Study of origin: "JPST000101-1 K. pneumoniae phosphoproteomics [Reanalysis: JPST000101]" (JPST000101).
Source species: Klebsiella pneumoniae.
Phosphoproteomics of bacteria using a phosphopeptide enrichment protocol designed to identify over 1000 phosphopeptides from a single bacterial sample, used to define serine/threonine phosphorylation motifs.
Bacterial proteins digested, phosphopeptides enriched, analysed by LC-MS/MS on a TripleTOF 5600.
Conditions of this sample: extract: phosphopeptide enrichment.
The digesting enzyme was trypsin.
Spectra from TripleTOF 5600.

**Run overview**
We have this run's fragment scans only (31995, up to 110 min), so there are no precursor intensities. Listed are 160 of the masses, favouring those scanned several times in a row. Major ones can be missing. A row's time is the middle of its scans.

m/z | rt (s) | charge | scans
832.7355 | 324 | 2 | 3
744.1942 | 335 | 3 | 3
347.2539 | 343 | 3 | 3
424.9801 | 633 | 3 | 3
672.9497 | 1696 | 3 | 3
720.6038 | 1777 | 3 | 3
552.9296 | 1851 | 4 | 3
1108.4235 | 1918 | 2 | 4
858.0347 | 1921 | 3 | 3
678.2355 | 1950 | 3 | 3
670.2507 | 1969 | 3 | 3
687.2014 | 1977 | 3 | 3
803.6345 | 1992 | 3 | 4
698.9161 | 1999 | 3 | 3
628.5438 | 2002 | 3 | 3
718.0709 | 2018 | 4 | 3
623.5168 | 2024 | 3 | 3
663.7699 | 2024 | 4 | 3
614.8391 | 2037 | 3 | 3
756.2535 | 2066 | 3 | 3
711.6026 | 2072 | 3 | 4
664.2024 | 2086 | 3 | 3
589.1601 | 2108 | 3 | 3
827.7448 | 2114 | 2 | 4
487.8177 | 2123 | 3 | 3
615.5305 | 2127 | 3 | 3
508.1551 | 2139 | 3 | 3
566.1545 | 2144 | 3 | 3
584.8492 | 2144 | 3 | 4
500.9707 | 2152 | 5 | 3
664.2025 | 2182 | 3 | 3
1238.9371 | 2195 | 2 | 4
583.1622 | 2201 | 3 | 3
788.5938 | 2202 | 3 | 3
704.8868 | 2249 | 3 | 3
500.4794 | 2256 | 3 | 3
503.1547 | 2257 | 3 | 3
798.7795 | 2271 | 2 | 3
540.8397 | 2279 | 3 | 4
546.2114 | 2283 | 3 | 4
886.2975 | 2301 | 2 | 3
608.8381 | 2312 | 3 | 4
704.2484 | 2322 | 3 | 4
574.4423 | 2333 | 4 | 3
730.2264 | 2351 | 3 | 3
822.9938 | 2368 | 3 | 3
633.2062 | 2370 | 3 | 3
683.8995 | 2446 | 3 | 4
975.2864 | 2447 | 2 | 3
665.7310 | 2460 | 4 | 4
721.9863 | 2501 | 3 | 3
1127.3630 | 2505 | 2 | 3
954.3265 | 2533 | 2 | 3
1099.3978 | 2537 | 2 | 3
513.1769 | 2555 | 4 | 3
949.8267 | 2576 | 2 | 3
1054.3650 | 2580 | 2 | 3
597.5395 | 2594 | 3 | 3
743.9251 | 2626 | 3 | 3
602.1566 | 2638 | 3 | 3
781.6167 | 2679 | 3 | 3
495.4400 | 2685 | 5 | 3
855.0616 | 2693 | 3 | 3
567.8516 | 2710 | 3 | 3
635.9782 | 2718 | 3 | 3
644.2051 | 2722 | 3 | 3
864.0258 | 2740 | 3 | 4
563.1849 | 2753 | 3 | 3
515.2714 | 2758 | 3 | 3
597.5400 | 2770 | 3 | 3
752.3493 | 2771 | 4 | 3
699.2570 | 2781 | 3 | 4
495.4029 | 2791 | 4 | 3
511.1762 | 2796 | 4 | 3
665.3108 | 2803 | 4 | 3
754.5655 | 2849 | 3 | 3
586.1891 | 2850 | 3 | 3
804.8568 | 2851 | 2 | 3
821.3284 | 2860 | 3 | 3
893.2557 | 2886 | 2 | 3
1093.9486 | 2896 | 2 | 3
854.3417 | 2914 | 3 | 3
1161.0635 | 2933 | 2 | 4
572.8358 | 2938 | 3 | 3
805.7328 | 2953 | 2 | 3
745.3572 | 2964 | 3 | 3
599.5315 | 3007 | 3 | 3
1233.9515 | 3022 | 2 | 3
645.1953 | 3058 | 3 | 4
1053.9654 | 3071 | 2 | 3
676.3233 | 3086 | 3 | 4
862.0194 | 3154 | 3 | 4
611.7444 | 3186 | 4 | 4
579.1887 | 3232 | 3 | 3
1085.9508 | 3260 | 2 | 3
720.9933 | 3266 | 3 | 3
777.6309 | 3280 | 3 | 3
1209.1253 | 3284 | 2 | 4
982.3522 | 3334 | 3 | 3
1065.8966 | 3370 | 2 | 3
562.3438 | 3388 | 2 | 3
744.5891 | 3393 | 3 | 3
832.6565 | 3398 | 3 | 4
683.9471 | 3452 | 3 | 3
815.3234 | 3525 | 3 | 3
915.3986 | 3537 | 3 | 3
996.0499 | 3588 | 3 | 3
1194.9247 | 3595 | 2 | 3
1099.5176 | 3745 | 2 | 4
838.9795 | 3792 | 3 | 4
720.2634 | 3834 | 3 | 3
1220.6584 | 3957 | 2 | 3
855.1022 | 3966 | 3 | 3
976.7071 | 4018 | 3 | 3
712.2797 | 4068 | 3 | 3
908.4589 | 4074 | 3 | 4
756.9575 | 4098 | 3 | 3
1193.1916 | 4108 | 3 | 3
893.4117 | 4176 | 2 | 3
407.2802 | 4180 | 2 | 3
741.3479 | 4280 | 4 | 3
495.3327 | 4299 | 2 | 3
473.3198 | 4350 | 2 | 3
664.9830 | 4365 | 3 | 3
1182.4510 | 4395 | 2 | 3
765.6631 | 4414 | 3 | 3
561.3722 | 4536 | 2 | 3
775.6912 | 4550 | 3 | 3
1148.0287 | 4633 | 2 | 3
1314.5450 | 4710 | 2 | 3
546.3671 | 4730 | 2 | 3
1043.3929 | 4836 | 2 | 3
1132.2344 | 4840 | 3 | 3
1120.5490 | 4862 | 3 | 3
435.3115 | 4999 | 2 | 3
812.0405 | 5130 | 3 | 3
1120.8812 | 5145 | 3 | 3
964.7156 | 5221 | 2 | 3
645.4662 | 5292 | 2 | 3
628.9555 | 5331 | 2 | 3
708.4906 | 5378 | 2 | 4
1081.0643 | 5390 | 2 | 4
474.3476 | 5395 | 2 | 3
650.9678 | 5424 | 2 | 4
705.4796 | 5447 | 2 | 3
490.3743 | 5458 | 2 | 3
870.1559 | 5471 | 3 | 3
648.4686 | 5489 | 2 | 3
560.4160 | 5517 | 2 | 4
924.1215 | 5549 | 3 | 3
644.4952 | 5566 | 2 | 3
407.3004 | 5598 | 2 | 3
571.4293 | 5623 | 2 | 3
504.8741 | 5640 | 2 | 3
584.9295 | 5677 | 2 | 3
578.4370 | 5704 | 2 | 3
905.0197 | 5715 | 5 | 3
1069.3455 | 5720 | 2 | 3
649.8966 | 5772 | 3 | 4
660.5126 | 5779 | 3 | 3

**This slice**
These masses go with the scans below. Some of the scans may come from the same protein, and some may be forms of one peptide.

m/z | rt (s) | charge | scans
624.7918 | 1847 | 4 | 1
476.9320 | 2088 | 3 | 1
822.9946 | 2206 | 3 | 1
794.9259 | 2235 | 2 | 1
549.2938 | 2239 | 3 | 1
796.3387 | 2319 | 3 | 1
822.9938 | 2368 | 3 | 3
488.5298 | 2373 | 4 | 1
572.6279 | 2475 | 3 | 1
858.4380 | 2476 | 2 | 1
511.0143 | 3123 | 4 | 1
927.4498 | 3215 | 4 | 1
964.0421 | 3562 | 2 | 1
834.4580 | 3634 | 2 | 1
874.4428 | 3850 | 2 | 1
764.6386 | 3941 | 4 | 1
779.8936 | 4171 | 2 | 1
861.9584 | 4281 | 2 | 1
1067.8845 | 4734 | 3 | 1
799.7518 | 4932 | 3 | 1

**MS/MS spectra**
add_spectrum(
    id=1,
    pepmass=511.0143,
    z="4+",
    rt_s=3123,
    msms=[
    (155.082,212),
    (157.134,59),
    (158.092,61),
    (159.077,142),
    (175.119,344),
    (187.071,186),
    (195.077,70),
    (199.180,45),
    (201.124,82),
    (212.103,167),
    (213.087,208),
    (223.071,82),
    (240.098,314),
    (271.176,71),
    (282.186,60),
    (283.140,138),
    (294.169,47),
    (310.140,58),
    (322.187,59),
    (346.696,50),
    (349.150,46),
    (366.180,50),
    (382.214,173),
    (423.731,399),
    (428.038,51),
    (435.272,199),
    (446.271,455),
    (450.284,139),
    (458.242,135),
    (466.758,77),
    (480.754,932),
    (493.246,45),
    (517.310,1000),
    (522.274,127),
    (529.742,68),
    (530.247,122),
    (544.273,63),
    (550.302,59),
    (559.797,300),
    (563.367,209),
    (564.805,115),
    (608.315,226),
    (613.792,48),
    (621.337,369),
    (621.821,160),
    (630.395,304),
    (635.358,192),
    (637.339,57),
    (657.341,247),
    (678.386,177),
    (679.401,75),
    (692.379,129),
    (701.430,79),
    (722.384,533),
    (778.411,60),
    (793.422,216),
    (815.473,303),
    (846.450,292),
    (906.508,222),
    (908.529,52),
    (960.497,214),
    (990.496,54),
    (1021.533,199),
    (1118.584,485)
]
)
Ions assigned: 158.092: y1-17 | 159.077: internal GT | 175.119: y1 | 212.103: internal NP | 271.176: y2-17 | 283.140: internal NPA | 294.169: b2 | 346.696: b6^2 | 382.214: b7^2 | 423.731: b8-98^2 | 446.271: y4 | 480.754: b9-98^2 | 517.310: y5 | 522.274: b4 | 529.742: b9^2 | 564.805: b11-98^2 | 613.792: b11^2 | 621.821: b12-98^2 | 630.395: y6 | 635.358: b5 | 657.341: b13-98^2 | 692.379: b6 | 701.430: y7 | 815.473: y8 | 846.450: b8-98 | 960.497: b9-98
Shortlist:
* HRDLLGAT(+79.97)NPANALAGTLR	very strong, 99%
From: Nucleoside diphosphate kinase (ndk, A6TCD7)
Probably mixed in: EQGPPDLDDIFRK, 3+, precursor 510.59. Ions: 450.284: y3 | 563.367: y4 | 793.422: y6 | 906.508: y7 | 1021.533: y8 | 1118.584: y9

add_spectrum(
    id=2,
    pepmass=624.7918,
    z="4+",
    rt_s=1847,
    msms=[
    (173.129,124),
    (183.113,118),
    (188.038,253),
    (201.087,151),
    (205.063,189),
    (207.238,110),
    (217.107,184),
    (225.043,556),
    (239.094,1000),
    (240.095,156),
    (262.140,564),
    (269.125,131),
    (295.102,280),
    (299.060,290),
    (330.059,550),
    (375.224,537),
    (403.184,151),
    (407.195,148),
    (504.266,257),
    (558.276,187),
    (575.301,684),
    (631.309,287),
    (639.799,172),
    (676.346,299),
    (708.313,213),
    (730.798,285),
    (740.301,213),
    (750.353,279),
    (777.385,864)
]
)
Ions assigned: 201.087: internal AE | 205.063: b2 | 262.140: y2 | 269.125: b3-64 | 375.224: y3 | 403.184: internal TTAE | 504.266: y4 | 558.276: y5-17 | 575.301: y5 | 676.346: y6 | 730.798: b13-18^2 | 750.353: y14-18^2 | 777.385: y7
Shortlist:
* GM(+15.99)QVC(+57.02)LHHHM(+15.99)GTGIQTTAEIDK	strong, 90%
From: Inosose dehydratase (iolE, A6THJ4)

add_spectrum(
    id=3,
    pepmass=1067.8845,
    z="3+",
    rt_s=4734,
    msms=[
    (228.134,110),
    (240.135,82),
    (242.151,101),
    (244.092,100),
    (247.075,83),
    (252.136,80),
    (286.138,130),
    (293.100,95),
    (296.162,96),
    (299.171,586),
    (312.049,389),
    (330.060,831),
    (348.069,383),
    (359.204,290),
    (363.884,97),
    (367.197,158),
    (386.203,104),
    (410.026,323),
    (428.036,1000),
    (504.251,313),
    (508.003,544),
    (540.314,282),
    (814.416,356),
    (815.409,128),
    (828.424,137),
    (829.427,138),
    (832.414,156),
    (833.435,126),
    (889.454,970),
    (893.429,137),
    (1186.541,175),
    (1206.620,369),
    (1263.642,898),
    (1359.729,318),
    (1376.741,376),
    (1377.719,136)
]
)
Ions assigned: 228.134: internal VQ | 242.151: internal QI | 299.171: b3 | 386.203: internal IQSG | 504.251: y6 | 540.314: b5 | 814.416: y9-18 | 889.454: y10 | 1186.541: b12 | 1206.620: y13 | 1263.642: y14
Shortlist:
* AVQIQSGDDSNAIGAIGGAVLGGFLGNTIGGGTGR picked at isotope +1	strong, 90%
From: Outer membrane lipoprotein (slyB, A6T9Y9)

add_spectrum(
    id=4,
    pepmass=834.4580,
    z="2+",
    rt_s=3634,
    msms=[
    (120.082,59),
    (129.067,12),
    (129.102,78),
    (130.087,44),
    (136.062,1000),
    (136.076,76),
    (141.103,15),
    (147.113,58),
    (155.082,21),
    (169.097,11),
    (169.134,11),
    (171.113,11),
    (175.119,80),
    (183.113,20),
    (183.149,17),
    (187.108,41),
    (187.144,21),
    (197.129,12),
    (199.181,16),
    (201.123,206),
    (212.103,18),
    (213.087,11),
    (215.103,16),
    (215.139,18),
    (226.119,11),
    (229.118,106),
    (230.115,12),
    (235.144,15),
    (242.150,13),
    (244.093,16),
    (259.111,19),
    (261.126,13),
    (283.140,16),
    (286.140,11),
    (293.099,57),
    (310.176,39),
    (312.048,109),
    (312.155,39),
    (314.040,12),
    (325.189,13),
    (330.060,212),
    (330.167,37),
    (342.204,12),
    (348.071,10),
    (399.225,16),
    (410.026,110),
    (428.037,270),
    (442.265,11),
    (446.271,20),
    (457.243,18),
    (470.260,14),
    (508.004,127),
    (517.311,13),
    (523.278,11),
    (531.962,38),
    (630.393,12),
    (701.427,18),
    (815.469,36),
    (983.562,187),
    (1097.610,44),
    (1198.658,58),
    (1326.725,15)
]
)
Compared with scan 1, the neutral mass is about 373.13 Da lighter. The peaks in common include scan 1's y1, y4, y5, y6, y7 and y8.
Ions assigned: 175.119: y1 | 201.123: a2 | 212.103: internal GAT-18 | 229.118: b2 | 230.115: internal GAT | 242.150: internal LGA | 283.140: internal NPA | 342.204: b3 | 399.225: b4 | 442.265: a5 | 446.271: y4 | 470.260: b5 | 517.311: y5 | 630.393: y6 | 701.427: y7 | 815.469: y8 | 983.562: y10 | 1097.610: y11 | 1198.658: y12 | 1326.725: y14
Shortlist:
* DLLGATNPANALAGTLR	very strong, 99%
From: Nucleoside diphosphate kinase (ndk, A6TCD7)

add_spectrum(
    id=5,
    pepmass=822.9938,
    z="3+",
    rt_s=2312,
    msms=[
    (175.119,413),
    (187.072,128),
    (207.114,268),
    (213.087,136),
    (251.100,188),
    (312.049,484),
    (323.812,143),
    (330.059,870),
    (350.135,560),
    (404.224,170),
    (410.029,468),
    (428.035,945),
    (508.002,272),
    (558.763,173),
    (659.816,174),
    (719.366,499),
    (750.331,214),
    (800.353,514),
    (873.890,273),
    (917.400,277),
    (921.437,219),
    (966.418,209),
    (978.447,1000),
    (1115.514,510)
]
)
Ions assigned: 175.119: y1 | 187.072: b2 | 350.135: b3 | 404.224: y4 | 719.366: y7 | 750.331: y15-17^2 | 800.353: y16-98^2 | 873.890: y17-98^2 | 917.400: y18-98^2 | 921.437: y9 | 978.447: y10 | 1115.514: y11
Shortlist:
* ADYADSFT(+79.97)ENGTHGSDSVESAAR	moderate, 80%
* ADYADSFTENGT(+79.97)HGSDSVESAAR	very weak, 15%
The doubt is over which residue is modified.
From: Nucleoside diphosphate kinase (ndk, A6TCD7)

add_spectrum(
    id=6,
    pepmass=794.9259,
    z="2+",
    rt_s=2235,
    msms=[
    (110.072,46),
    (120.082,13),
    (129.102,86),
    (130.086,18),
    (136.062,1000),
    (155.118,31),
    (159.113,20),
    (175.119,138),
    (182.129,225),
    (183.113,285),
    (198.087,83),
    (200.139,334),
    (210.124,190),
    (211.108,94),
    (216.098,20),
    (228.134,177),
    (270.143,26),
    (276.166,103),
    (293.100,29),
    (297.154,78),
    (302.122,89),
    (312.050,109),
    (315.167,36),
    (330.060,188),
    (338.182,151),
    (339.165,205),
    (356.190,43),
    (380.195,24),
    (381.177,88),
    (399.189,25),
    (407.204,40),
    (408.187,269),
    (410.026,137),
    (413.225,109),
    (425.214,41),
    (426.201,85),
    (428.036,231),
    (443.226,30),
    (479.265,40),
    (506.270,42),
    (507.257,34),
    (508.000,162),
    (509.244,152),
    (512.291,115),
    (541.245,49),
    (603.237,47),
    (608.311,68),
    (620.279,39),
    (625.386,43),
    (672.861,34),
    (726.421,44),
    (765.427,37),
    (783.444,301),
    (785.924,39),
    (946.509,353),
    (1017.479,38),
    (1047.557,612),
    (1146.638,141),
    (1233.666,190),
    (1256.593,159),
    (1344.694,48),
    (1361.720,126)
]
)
Ions assigned: 110.072: immonium H | 175.119: y1 | 198.087: internal QS-18 | 200.139: a2 | 210.124: b2-18 | 211.108: b2-17 | 216.098: internal QS | 228.134: b2 | 276.166: y2 | 297.154: internal VQS-18 | 315.167: internal VQS | 338.182: b3-18 | 339.165: b3-17 | 356.190: b3 | 413.225: y3 | 425.214: b4-18 | 426.201: b4-17 | 443.226: b4 | 512.291: y4 | 625.386: y5 | 672.861: y12-17^2 | 726.421: y6 | 765.427: y7-18 | 783.444: y7 | 785.924: precursor-18^2 | 946.509: y8 | 1047.557: y9 | 1146.638: y10 | 1233.666: y11 | 1344.694: y12-17 | 1361.720: y12
Shortlist:
* QVQSVTYGTIVHTR	very strong, 99%
From: Outer membrane lipoprotein (slyB, A6T9Y9)

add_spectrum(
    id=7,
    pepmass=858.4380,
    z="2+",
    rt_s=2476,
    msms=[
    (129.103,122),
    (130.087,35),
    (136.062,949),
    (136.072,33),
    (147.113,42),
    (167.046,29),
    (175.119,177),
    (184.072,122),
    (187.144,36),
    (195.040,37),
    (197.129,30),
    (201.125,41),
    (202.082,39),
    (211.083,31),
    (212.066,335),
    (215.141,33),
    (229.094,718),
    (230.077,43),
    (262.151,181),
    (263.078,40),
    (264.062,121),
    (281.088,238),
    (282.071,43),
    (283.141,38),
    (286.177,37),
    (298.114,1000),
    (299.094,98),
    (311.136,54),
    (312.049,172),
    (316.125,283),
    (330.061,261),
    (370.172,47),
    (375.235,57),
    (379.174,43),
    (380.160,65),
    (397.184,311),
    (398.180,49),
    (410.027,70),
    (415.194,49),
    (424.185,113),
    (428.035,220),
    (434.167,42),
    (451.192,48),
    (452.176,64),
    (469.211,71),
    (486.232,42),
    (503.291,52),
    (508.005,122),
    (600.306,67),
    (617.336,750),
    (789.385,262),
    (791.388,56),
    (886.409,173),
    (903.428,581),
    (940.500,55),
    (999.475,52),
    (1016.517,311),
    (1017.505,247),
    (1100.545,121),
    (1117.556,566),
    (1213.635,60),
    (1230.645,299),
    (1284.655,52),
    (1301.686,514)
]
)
Ions assigned: 175.119: y1 | 184.072: internal NS-18 | 187.144: internal LT-28 | 197.129: internal LT-18 | 201.125: internal IS | 202.082: internal NS | 211.083: b2-18 | 212.066: b2-17 | 215.141: internal LT | 229.094: b2 | 230.077: internal DN | 262.151: y2 | 286.177: internal ALT | 298.114: b3-18 | 316.125: b3 | 375.235: y3 | 397.184: b4-18 | 415.194: b4 | 486.232: b5 | 503.291: y5 | 600.306: y6-17 | 617.336: y6 | 789.385: y8 | 886.409: y9-17 | 903.428: y9 | 1016.517: y10 | 1117.556: y11 | 1230.645: y12 | 1284.655: y13-17 | 1301.686: y13
Shortlist:
* NNSVALTINGDNGAISR	very strong, 99%
From: Outer membrane lipoprotein YfeY (yfeY, A0A486QYQ2)

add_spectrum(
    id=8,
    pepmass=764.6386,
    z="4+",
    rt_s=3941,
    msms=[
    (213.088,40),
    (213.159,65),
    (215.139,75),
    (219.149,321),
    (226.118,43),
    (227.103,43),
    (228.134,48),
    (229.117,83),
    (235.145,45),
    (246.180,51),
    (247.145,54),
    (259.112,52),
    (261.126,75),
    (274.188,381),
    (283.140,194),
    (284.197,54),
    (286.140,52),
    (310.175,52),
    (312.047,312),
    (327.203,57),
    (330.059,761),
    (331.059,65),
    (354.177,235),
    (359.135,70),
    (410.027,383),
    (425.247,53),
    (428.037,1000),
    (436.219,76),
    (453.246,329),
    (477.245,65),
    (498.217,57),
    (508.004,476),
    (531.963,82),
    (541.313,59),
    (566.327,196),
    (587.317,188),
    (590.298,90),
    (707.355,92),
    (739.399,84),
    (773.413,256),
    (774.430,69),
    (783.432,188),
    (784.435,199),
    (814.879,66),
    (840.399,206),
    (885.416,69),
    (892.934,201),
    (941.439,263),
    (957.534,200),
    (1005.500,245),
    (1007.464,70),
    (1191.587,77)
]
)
Ions assigned: 219.149: a2 | 246.180: y2 | 247.145: b2 | 354.177: y6^2 | 477.245: y4 | 814.879: y15^2 | 892.934: y17^2 | 1005.500: y10 | 1191.587: y11
Shortlist:
* FVPGQAVILTGWGVGENHWGGLATEAC(+57.02)VK picked at isotope +2	strong, 85%
* something unlisted	very weak, 15%
From: Quinone oxidoreductase (yhdH, A0A377V5U5)

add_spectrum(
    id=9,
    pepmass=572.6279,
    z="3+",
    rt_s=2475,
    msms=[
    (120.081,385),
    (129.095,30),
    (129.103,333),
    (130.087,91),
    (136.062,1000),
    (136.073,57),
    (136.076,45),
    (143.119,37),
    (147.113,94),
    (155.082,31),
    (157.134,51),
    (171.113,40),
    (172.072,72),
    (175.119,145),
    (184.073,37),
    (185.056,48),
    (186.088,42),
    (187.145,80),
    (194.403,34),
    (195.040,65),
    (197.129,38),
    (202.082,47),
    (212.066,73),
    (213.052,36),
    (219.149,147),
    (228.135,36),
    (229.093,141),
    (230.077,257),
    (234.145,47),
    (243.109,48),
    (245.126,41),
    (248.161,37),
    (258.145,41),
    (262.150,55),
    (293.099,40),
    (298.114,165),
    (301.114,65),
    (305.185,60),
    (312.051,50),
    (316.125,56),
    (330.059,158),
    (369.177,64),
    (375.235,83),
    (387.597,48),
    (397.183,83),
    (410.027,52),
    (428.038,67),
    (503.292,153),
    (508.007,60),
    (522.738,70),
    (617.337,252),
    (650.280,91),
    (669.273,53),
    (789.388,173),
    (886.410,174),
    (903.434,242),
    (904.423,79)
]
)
Same neutral mass as scan 7, at another charge and at about the same time. The peaks in common include scan 7's b3, y1, y2, y3, y5, y6, y8 and y9.
Ions assigned: 175.119: y1 | 212.066: b2-17 | 229.093: b2 | 243.109: internal NGA | 245.126: y2-17 | 258.145: internal SVA | 262.150: y2 | 298.114: b3-18 | 316.125: b3 | 375.235: y3 | 397.183: b4-18 | 503.292: y5 | 617.337: y6 | 789.388: y8 | 886.410: y9-17 | 903.434: y9
Shortlist:
* NNSVALTINGDNGAISR	very strong, 99%
From: Outer membrane lipoprotein YfeY (yfeY, A0A486QYQ2)

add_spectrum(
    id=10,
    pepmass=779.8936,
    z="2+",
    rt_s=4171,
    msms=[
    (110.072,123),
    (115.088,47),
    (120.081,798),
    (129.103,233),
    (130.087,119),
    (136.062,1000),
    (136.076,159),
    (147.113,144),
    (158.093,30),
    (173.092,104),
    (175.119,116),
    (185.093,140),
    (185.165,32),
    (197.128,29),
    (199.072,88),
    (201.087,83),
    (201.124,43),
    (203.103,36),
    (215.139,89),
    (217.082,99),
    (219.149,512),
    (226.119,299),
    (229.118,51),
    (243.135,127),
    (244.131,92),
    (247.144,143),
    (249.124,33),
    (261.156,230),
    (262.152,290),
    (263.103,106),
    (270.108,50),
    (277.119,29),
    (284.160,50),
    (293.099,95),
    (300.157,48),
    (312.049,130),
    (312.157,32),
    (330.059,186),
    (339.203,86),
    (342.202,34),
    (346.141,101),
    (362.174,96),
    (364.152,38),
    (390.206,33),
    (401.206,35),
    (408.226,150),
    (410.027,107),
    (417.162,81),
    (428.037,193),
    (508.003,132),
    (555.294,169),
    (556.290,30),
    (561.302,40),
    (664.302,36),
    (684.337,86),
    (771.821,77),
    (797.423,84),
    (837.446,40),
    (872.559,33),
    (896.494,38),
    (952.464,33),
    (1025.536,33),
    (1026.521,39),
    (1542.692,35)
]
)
Ions assigned: 120.081: immonium F | 129.103: y1-18 | 130.087: y1-17 | 147.113: y1 | 219.149: a2 | 244.131: y2-17 | 247.144: b2 | 261.156: y2 | 300.157: internal AEV | 342.202: internal EVI | 346.141: internal FDT-18 | 362.174: b3 | 364.152: internal FDT | 390.206: y6-18^2 | 401.206: internal TAEV | 408.226: y3 | 417.162: internal DTAE | 555.294: y4 | 684.337: y5 | 797.423: y6 | 896.494: y7 | 1025.536: y8
Shortlist:
* VFDTAEVIEFFNK	very strong, 99%
From: Co-chaperone DjlA N-terminal domain-containing protein (DEJEEEBI_00174, A0A7G3NR15)

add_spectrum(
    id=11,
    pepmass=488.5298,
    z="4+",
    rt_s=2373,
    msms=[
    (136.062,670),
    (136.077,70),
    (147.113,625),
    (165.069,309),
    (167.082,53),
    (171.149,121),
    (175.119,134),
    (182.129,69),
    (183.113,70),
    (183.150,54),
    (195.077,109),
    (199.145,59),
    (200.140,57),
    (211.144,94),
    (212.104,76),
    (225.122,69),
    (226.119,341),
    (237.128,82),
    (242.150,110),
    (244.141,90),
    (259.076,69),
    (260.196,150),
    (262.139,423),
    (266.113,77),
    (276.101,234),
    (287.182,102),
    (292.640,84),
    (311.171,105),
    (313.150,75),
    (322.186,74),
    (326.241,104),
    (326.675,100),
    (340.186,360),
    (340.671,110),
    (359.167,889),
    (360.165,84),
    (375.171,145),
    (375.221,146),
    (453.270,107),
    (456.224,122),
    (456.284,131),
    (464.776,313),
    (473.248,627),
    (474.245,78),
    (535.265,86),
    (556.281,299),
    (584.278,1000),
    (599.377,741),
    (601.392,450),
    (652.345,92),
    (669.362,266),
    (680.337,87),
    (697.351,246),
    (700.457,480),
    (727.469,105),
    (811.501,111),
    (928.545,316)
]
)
Ions assigned: 147.113: y1 | 171.149: internal VV-28 | 183.150: internal PL-28 | 199.145: internal VV | 211.144: internal PL | 226.119: internal PQ | 242.150: internal QL | 244.141: b2 | 260.196: y2 | 292.640: b5^2 | 340.186: internal PLE | 340.671: b6-17^2 | 359.167: b3 | 453.270: internal PLEI | 456.224: b4 | 464.776: y8^2 | 556.281: a5 | 584.278: b5 | 599.377: y5 | 680.337: b6-17 | 727.469: y6 | 928.545: y8
Shortlist:
* SRDPQLQVVSNKPLEIK	very strong, 99%
From: DcrB protein (KPZU09_57040, A0A919HWM2)

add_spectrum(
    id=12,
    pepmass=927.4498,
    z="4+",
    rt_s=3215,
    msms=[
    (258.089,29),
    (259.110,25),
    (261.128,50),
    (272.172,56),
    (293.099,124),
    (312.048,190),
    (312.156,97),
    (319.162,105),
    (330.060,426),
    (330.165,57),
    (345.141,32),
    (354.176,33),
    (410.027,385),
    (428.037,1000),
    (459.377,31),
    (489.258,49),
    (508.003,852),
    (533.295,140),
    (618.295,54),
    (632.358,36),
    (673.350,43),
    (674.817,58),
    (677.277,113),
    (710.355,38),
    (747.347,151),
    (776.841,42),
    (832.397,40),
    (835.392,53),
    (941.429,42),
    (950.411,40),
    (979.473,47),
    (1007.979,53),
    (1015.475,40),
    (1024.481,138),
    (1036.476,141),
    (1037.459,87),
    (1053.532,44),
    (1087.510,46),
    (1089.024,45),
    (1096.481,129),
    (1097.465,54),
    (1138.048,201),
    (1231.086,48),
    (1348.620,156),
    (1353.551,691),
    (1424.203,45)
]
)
Ions assigned: 345.141: internal SEQ | 489.258: y3 | 618.295: y4 | 677.277: y10^2 | 747.347: y5 | 776.841: y12^2 | 1015.475: y17-18^2 | 1024.481: y17^2 | 1096.481: y8 | 1231.086: y21^2 | 1353.551: y10
Shortlist:
* VIGC(+57.02)SEQSGSIQGLDKPILGDAKPC(+57.02)FSDEEWQR	strong, 90%
From: Inosose dehydratase (iolE, A6THJ4)

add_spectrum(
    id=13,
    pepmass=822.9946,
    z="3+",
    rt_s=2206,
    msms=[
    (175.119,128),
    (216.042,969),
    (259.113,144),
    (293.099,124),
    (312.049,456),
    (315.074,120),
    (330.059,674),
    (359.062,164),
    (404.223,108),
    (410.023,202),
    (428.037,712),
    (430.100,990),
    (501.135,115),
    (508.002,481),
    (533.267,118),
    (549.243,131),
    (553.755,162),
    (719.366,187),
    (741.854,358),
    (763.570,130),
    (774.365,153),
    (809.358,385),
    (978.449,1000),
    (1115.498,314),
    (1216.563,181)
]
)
Ions assigned: 175.119: y1 | 216.042: immonium Y(ph) | 315.074: internal Y(+79.97)A | 359.062: internal DY(+79.97) | 404.223: y4 | 430.100: b3 | 501.135: b4 | 533.267: y5 | 549.243: y11-18^2 | 719.366: y7 | 809.358: y16^2 | 978.449: y10 | 1115.498: y11 | 1216.563: y12
Shortlist:
* ADY(+79.97)ADSFTENGTHGSDSVESAAR	strong, 90%
From: Nucleoside diphosphate kinase (ndk, A6TCD7)

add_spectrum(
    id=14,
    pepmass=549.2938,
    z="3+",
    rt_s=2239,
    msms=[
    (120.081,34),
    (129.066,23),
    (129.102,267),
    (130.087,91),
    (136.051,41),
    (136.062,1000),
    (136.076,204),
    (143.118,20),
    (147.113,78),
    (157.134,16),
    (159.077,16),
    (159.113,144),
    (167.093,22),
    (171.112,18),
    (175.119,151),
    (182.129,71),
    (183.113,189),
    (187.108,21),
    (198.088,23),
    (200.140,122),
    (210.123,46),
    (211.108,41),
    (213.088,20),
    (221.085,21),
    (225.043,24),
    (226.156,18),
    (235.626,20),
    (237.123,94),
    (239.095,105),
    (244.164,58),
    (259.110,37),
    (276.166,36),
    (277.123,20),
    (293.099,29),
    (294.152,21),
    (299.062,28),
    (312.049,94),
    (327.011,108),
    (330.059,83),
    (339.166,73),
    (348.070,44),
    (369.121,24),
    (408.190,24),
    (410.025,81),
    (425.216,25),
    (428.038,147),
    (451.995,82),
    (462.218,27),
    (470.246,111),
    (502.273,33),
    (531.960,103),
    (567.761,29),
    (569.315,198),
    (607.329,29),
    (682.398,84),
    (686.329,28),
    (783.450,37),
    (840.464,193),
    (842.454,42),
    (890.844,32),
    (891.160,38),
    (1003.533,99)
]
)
Against scan 6, this peptide measures about 57.02 Da heavier. Shared peaks include scan 6's y1 and y2. Shifted by that mass: scan 6's y3 to 470.246, y4 to 569.315, y5 to 682.398, y6 to 783.450, y7 to 840.464.
Ions assigned: 136.076: immonium Y | 175.119: y1 | 200.140: a2 | 210.123: b2-18 | 211.108: b2-17 | 235.626: y3^2 | 276.166: y2 | 339.166: b3-17 | 425.216: b4-18 | 470.246: y3 | 502.273: y8^2 | 569.315: y4 | 682.398: y5 | 783.450: y6 | 840.464: y7 | 1003.533: y8
Shortlist:
* QVQSVTYGTIVH(+57.02)TR	strong, 90%
From: Outer membrane lipoprotein (slyB, A6T9Y9)

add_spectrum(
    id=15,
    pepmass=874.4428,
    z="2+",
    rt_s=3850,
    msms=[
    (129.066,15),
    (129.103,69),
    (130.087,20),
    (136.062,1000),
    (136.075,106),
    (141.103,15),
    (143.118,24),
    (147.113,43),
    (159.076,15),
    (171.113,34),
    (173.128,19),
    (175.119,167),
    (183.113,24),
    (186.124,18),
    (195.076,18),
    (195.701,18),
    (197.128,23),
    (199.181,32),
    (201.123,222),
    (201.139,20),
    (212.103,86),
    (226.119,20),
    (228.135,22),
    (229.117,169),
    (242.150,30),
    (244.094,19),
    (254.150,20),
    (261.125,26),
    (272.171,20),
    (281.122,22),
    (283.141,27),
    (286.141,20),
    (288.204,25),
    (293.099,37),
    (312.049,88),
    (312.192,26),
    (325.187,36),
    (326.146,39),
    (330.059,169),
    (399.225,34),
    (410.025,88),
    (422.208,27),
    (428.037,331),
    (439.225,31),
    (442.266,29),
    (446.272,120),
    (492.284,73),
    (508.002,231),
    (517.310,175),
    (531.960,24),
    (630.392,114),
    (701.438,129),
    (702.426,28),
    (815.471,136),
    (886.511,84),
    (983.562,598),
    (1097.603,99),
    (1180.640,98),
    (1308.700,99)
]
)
Compared with scan 4, the neutral mass is about 79.97 Da heavier. The peaks in common include that scan's y1, y4, y5, y6, y7, y8, y10 and y11.
Ions assigned: 129.066: internal GA | 143.118: internal LG-28 | 159.076: internal GT | 171.113: internal LG | 175.119: y1 | 201.123: a2 | 212.103: internal NP | 229.117: b2 | 242.150: internal LGA | 283.141: internal NPA | 288.204: y2 | 399.225: b4 | 446.272: y4 | 492.284: y10^2 | 517.310: y5 | 630.392: y6 | 701.438: y7 | 815.471: y8 | 886.511: y9 | 983.562: y10 | 1097.603: y11 | 1180.640: y12-98 | 1308.700: y14-98
Shortlist:
* DLLGAT(+79.97)NPANALAGTLR	very strong, 99%
From: Nucleoside diphosphate kinase (ndk, A6TCD7)

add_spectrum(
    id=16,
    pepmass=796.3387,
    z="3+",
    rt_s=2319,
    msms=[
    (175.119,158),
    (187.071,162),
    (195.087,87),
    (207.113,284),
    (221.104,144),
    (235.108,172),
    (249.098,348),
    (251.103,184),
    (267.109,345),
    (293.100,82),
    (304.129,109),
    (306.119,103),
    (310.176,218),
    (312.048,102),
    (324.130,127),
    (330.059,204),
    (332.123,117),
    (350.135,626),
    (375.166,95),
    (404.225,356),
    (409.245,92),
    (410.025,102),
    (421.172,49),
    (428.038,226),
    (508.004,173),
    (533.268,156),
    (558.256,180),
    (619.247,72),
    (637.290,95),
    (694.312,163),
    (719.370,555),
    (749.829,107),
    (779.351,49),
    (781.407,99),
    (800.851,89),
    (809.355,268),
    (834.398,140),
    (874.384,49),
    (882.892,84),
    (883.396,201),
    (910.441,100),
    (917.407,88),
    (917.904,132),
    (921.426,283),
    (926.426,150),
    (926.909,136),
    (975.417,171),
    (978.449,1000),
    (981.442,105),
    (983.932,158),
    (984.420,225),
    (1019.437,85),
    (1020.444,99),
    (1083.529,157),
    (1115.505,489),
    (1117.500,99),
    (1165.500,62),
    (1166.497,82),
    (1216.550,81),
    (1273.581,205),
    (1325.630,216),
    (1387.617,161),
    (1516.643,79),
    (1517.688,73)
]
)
Compared with scan 13, this peptide measures about 79.97 Da lighter. Shared peaks include that scan's y1, y4, y5, y7, y10, y11, y12 and y16^2. Shifted by that mass: scan 13's b3 to 350.135, b4 to 421.172.
Ions assigned: 175.119: y1 | 187.071: b2 | 195.087: internal HG | 207.113: internal YA-28 | 235.108: internal YA | 332.123: b3-18 | 350.135: b3 | 404.225: y4 | 421.172: b4 | 533.268: y5 | 558.256: y11^2 | 637.290: y13^2 | 694.312: y14^2 | 719.370: y7 | 749.829: y15-18^2 | 800.851: y16-17^2 | 809.355: y16^2 | 834.398: y8 | 874.384: y17-17^2 | 882.892: y17^2 | 917.407: y18-18^2 | 917.904: y18-17^2 | 921.426: y9 | 975.417: y19-17^2 | 978.449: y10 | 983.932: y19^2 | 1019.437: y20^2 | 1115.505: y11 | 1216.550: y12 | 1273.581: y13 | 1387.617: y14 | 1516.643: y15
Shortlist:
* ADYADSFTENGTHGSDSVESAAR	very strong, 99%
From: Nucleoside diphosphate kinase (ndk, A6TCD7)
Probably mixed in: EHGPNFEATAEVYK, 2+, precursor 796.37. Ions: 267.109: b2 | 310.176: y2 | 324.130: b3 | 409.245: y3 | 781.407: y7 | 1325.630: y12

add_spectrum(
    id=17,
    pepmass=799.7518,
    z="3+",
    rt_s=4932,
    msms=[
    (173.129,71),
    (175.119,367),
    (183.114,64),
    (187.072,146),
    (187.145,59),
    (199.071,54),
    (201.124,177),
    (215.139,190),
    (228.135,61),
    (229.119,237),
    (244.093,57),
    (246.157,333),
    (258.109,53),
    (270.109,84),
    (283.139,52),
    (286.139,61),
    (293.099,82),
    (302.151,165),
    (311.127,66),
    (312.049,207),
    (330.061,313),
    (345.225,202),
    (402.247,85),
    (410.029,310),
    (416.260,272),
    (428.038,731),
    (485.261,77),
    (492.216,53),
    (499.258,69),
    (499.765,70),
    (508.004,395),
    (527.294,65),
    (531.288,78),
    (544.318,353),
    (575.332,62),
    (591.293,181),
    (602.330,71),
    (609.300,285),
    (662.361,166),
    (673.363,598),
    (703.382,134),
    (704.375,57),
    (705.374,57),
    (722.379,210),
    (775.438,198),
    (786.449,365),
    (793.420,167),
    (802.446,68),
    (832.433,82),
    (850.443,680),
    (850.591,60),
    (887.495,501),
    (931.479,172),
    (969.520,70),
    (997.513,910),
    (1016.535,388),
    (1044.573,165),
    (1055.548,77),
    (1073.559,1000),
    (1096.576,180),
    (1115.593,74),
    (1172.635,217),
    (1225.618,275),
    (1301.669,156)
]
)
Ions assigned: 173.129: internal TV-28 | 175.119: y1 | 183.114: internal TV-18 | 187.072: internal GE | 187.145: internal TL-28 | 201.124: internal TV | 215.139: internal TL | 229.119: internal VE | 246.157: y2 | 258.109: internal EQ | 286.139: internal EVG | 345.225: y3 | 416.260: y4 | 492.216: b5-18 | 499.258: b10^2 | 499.765: y9-18^2 | 527.294: y5-17 | 544.318: y5 | 591.293: b6-18 | 609.300: b6 | 673.363: y6 | 704.375: b7-18 | 722.379: b7 | 786.449: y7 | 793.420: b8 | 832.433: b9-18 | 850.443: b9 | 887.495: y8 | 969.520: a10 | 997.513: b10 | 1016.535: y9 | 1055.548: y10-18 | 1073.559: y10 | 1096.576: b11 | 1172.635: y11 | 1225.618: b12 | 1301.669: y12
Shortlist:
* N(+0.98)GVHTVLAGFVEVGETLEQAVAR	strong, 95%
From: NAD-capped RNA hydrolase NudC (nudC, A6TGQ3)

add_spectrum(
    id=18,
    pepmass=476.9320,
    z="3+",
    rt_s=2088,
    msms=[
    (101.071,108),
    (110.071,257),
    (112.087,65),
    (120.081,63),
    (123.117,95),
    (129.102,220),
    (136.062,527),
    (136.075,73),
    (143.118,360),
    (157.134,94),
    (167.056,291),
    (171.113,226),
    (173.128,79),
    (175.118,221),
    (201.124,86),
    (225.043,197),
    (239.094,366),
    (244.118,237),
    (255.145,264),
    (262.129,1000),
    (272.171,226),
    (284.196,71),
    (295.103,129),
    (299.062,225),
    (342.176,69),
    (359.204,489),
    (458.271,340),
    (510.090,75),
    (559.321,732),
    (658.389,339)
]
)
Ions assigned: 101.071: immonium Q | 112.087: immonium R-17 | 143.118: a2 | 171.113: b2 | 173.128: internal VT-28 | 175.118: y1 | 201.124: internal VT | 255.145: y2-17 | 272.171: y2 | 284.196: b3 | 342.176: y3-17 | 359.204: y3 | 458.271: y4 | 559.321: y5 | 658.389: y6
Shortlist:
* VAIAGSGSQVTVSPR	very strong, 99%
From: Outer membrane lipoprotein (slyB, A6T9Y9)

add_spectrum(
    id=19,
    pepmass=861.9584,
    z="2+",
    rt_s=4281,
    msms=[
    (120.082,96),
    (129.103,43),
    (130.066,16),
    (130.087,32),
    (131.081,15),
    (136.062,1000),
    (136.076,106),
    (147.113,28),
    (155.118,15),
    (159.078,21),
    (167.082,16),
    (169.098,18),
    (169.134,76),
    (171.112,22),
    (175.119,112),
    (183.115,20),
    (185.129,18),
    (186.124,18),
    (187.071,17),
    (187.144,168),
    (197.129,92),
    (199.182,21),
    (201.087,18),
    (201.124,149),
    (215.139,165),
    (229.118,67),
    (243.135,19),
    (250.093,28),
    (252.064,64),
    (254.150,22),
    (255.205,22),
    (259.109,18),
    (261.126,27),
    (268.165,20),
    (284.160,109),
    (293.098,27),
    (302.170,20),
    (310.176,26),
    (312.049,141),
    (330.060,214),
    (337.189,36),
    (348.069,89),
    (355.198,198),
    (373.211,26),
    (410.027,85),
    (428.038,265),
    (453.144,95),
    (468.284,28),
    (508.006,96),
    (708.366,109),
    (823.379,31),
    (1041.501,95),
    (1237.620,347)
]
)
Ions assigned: 120.082: immonium F | 175.119: y1 | 187.144: a2 | 197.129: b2-18 | 215.139: b2 | 284.160: b3-18 | 302.170: b3 | 355.198: b4-18 | 373.211: b4 | 468.284: b5-18 | 708.366: y6 | 1041.501: y9 | 1237.620: y11
Shortlist:
* TLSALPVFADSLFADR	very strong, 99%
From: Heat-shock protein (BL124_00025470, A0A060VHY8)

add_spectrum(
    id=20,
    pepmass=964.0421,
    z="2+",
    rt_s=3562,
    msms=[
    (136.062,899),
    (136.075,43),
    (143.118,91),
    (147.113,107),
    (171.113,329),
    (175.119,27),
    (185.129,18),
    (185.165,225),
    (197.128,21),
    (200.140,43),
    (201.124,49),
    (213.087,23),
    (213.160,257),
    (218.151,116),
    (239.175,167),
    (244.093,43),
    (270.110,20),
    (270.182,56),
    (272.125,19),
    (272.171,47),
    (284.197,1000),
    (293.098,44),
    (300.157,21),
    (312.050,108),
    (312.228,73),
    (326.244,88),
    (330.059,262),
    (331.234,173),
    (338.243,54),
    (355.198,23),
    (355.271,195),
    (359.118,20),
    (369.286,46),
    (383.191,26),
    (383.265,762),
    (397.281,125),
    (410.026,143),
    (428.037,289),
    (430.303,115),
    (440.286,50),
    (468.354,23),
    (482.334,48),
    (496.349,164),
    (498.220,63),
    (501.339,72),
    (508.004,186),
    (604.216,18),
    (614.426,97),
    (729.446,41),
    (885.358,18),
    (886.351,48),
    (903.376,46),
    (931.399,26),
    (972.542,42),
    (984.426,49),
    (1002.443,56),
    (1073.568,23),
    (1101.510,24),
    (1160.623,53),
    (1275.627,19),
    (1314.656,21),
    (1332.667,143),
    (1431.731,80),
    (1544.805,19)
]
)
Ions assigned: 143.118: a2 | 147.113: y1 | 171.113: b2 | 185.129: internal LA | 185.165: internal VI-28 | 200.140: y2-18 | 201.124: y2-17 | 213.160: internal VI | 218.151: y2 | 244.093: internal NE | 270.182: internal IVG | 272.125: internal VGD | 284.197: b3 | 300.157: internal DLA | 312.228: internal VIV | 326.244: internal IVI | 331.234: y3 | 355.271: a4 | 359.118: internal NED | 383.265: b4 | 397.281: internal LAVL | 430.303: y4 | 468.354: a5 | 496.349: b5 | 501.339: y5 | 614.426: y6 | 729.446: y7 | 972.542: y9 | 1073.568: y10 | 1160.623: y11 | 1275.627: y12 | 1314.656: y13-18 | 1332.667: y13 | 1431.731: y14 | 1544.805: y15
Shortlist:
* AVIVIVGDSTNEDLAVLAK	very strong, 99%
From: DcrB protein (KPZU09_57040, A0A919HWM2)

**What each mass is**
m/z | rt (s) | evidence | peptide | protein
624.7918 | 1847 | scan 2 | GM(+15.99)QVC(+57.02)LHHHM(+15.99)GTGIQTTAEIDK | iolE
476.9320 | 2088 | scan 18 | VAIAGSGSQVTVSPR | slyB
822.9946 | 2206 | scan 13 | ADY(+79.97)ADSFTENGTHGSDSVESAAR | ndk
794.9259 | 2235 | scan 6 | QVQSVTYGTIVHTR | slyB
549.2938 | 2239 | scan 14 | QVQSVTYGTIVH(+57.02)TR | slyB
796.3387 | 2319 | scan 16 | ADYADSFTENGTHGSDSVESAAR | ndk
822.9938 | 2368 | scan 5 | ADYADSFT(+79.97)ENGTHGSDSVESAAR (site uncertain) | ndk
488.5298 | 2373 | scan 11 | SRDPQLQVVSNKPLEIK | DcrB protein (A0A919HWM2)
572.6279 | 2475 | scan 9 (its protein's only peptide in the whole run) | NNSVALTINGDNGAISR | yfeY (rests on one peptide)
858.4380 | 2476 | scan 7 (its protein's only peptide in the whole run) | NNSVALTINGDNGAISR | yfeY (rests on one peptide)
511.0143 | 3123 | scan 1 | HRDLLGAT(+79.97)NPANALAGTLR | ndk
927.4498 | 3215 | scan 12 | VIGC(+57.02)SEQSGSIQGLDKPILGDAKPC(+57.02)FSDEEWQR | iolE
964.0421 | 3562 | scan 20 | AVIVIVGDSTNEDLAVLAK | DcrB protein (A0A919HWM2)
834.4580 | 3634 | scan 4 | DLLGATNPANALAGTLR | ndk
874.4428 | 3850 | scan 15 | DLLGAT(+79.97)NPANALAGTLR | ndk
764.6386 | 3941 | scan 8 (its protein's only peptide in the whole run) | FVPGQAVILTGWGVGENHWGGLATEAC(+57.02)VK picked at isotope +2 | yhdH (rests on one peptide)
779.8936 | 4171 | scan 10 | VFDTAEVIEFFNK | Co-chaperone DjlA N-terminal domain-containing protein (A0A7G3NR15)
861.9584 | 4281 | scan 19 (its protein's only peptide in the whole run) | TLSALPVFADSLFADR | Heat-shock protein (A0A060VHY8) (rests on one peptide)
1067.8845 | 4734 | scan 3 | AVQIQSGDDSNAIGAIGGAVLGGFLGNTIGGGTGR picked at isotope +1 | slyB
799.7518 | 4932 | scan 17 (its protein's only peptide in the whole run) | N(+0.98)GVHTVLAGFVEVGETLEQAVAR | nudC (rests on one peptide)

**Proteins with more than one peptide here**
- Scans 1, 4, 5, 13, 15 and 16: 3 peptides of Nucleoside diphosphate kinase (ndk, A6TCD7). These scans cover residues 86-127 of its 143 residues.
- Scans 2 and 12: 2 peptides of Inosose dehydratase (iolE, A6THJ4). These scans cover residues 103-135 and 151-172 of its 299 residues.
- Scans 3, 6, 14 and 18: 3 peptides of Outer membrane lipoprotein (slyB, A6T9Y9). These scans cover residues 27-75 and 132-146 of its 146 residues.
- Scans 11 and 20: 2 peptides of DcrB protein (KPZU09_57040, A0A919HWM2). These scans cover residues 46-64 and 72-88 of its 148 residues.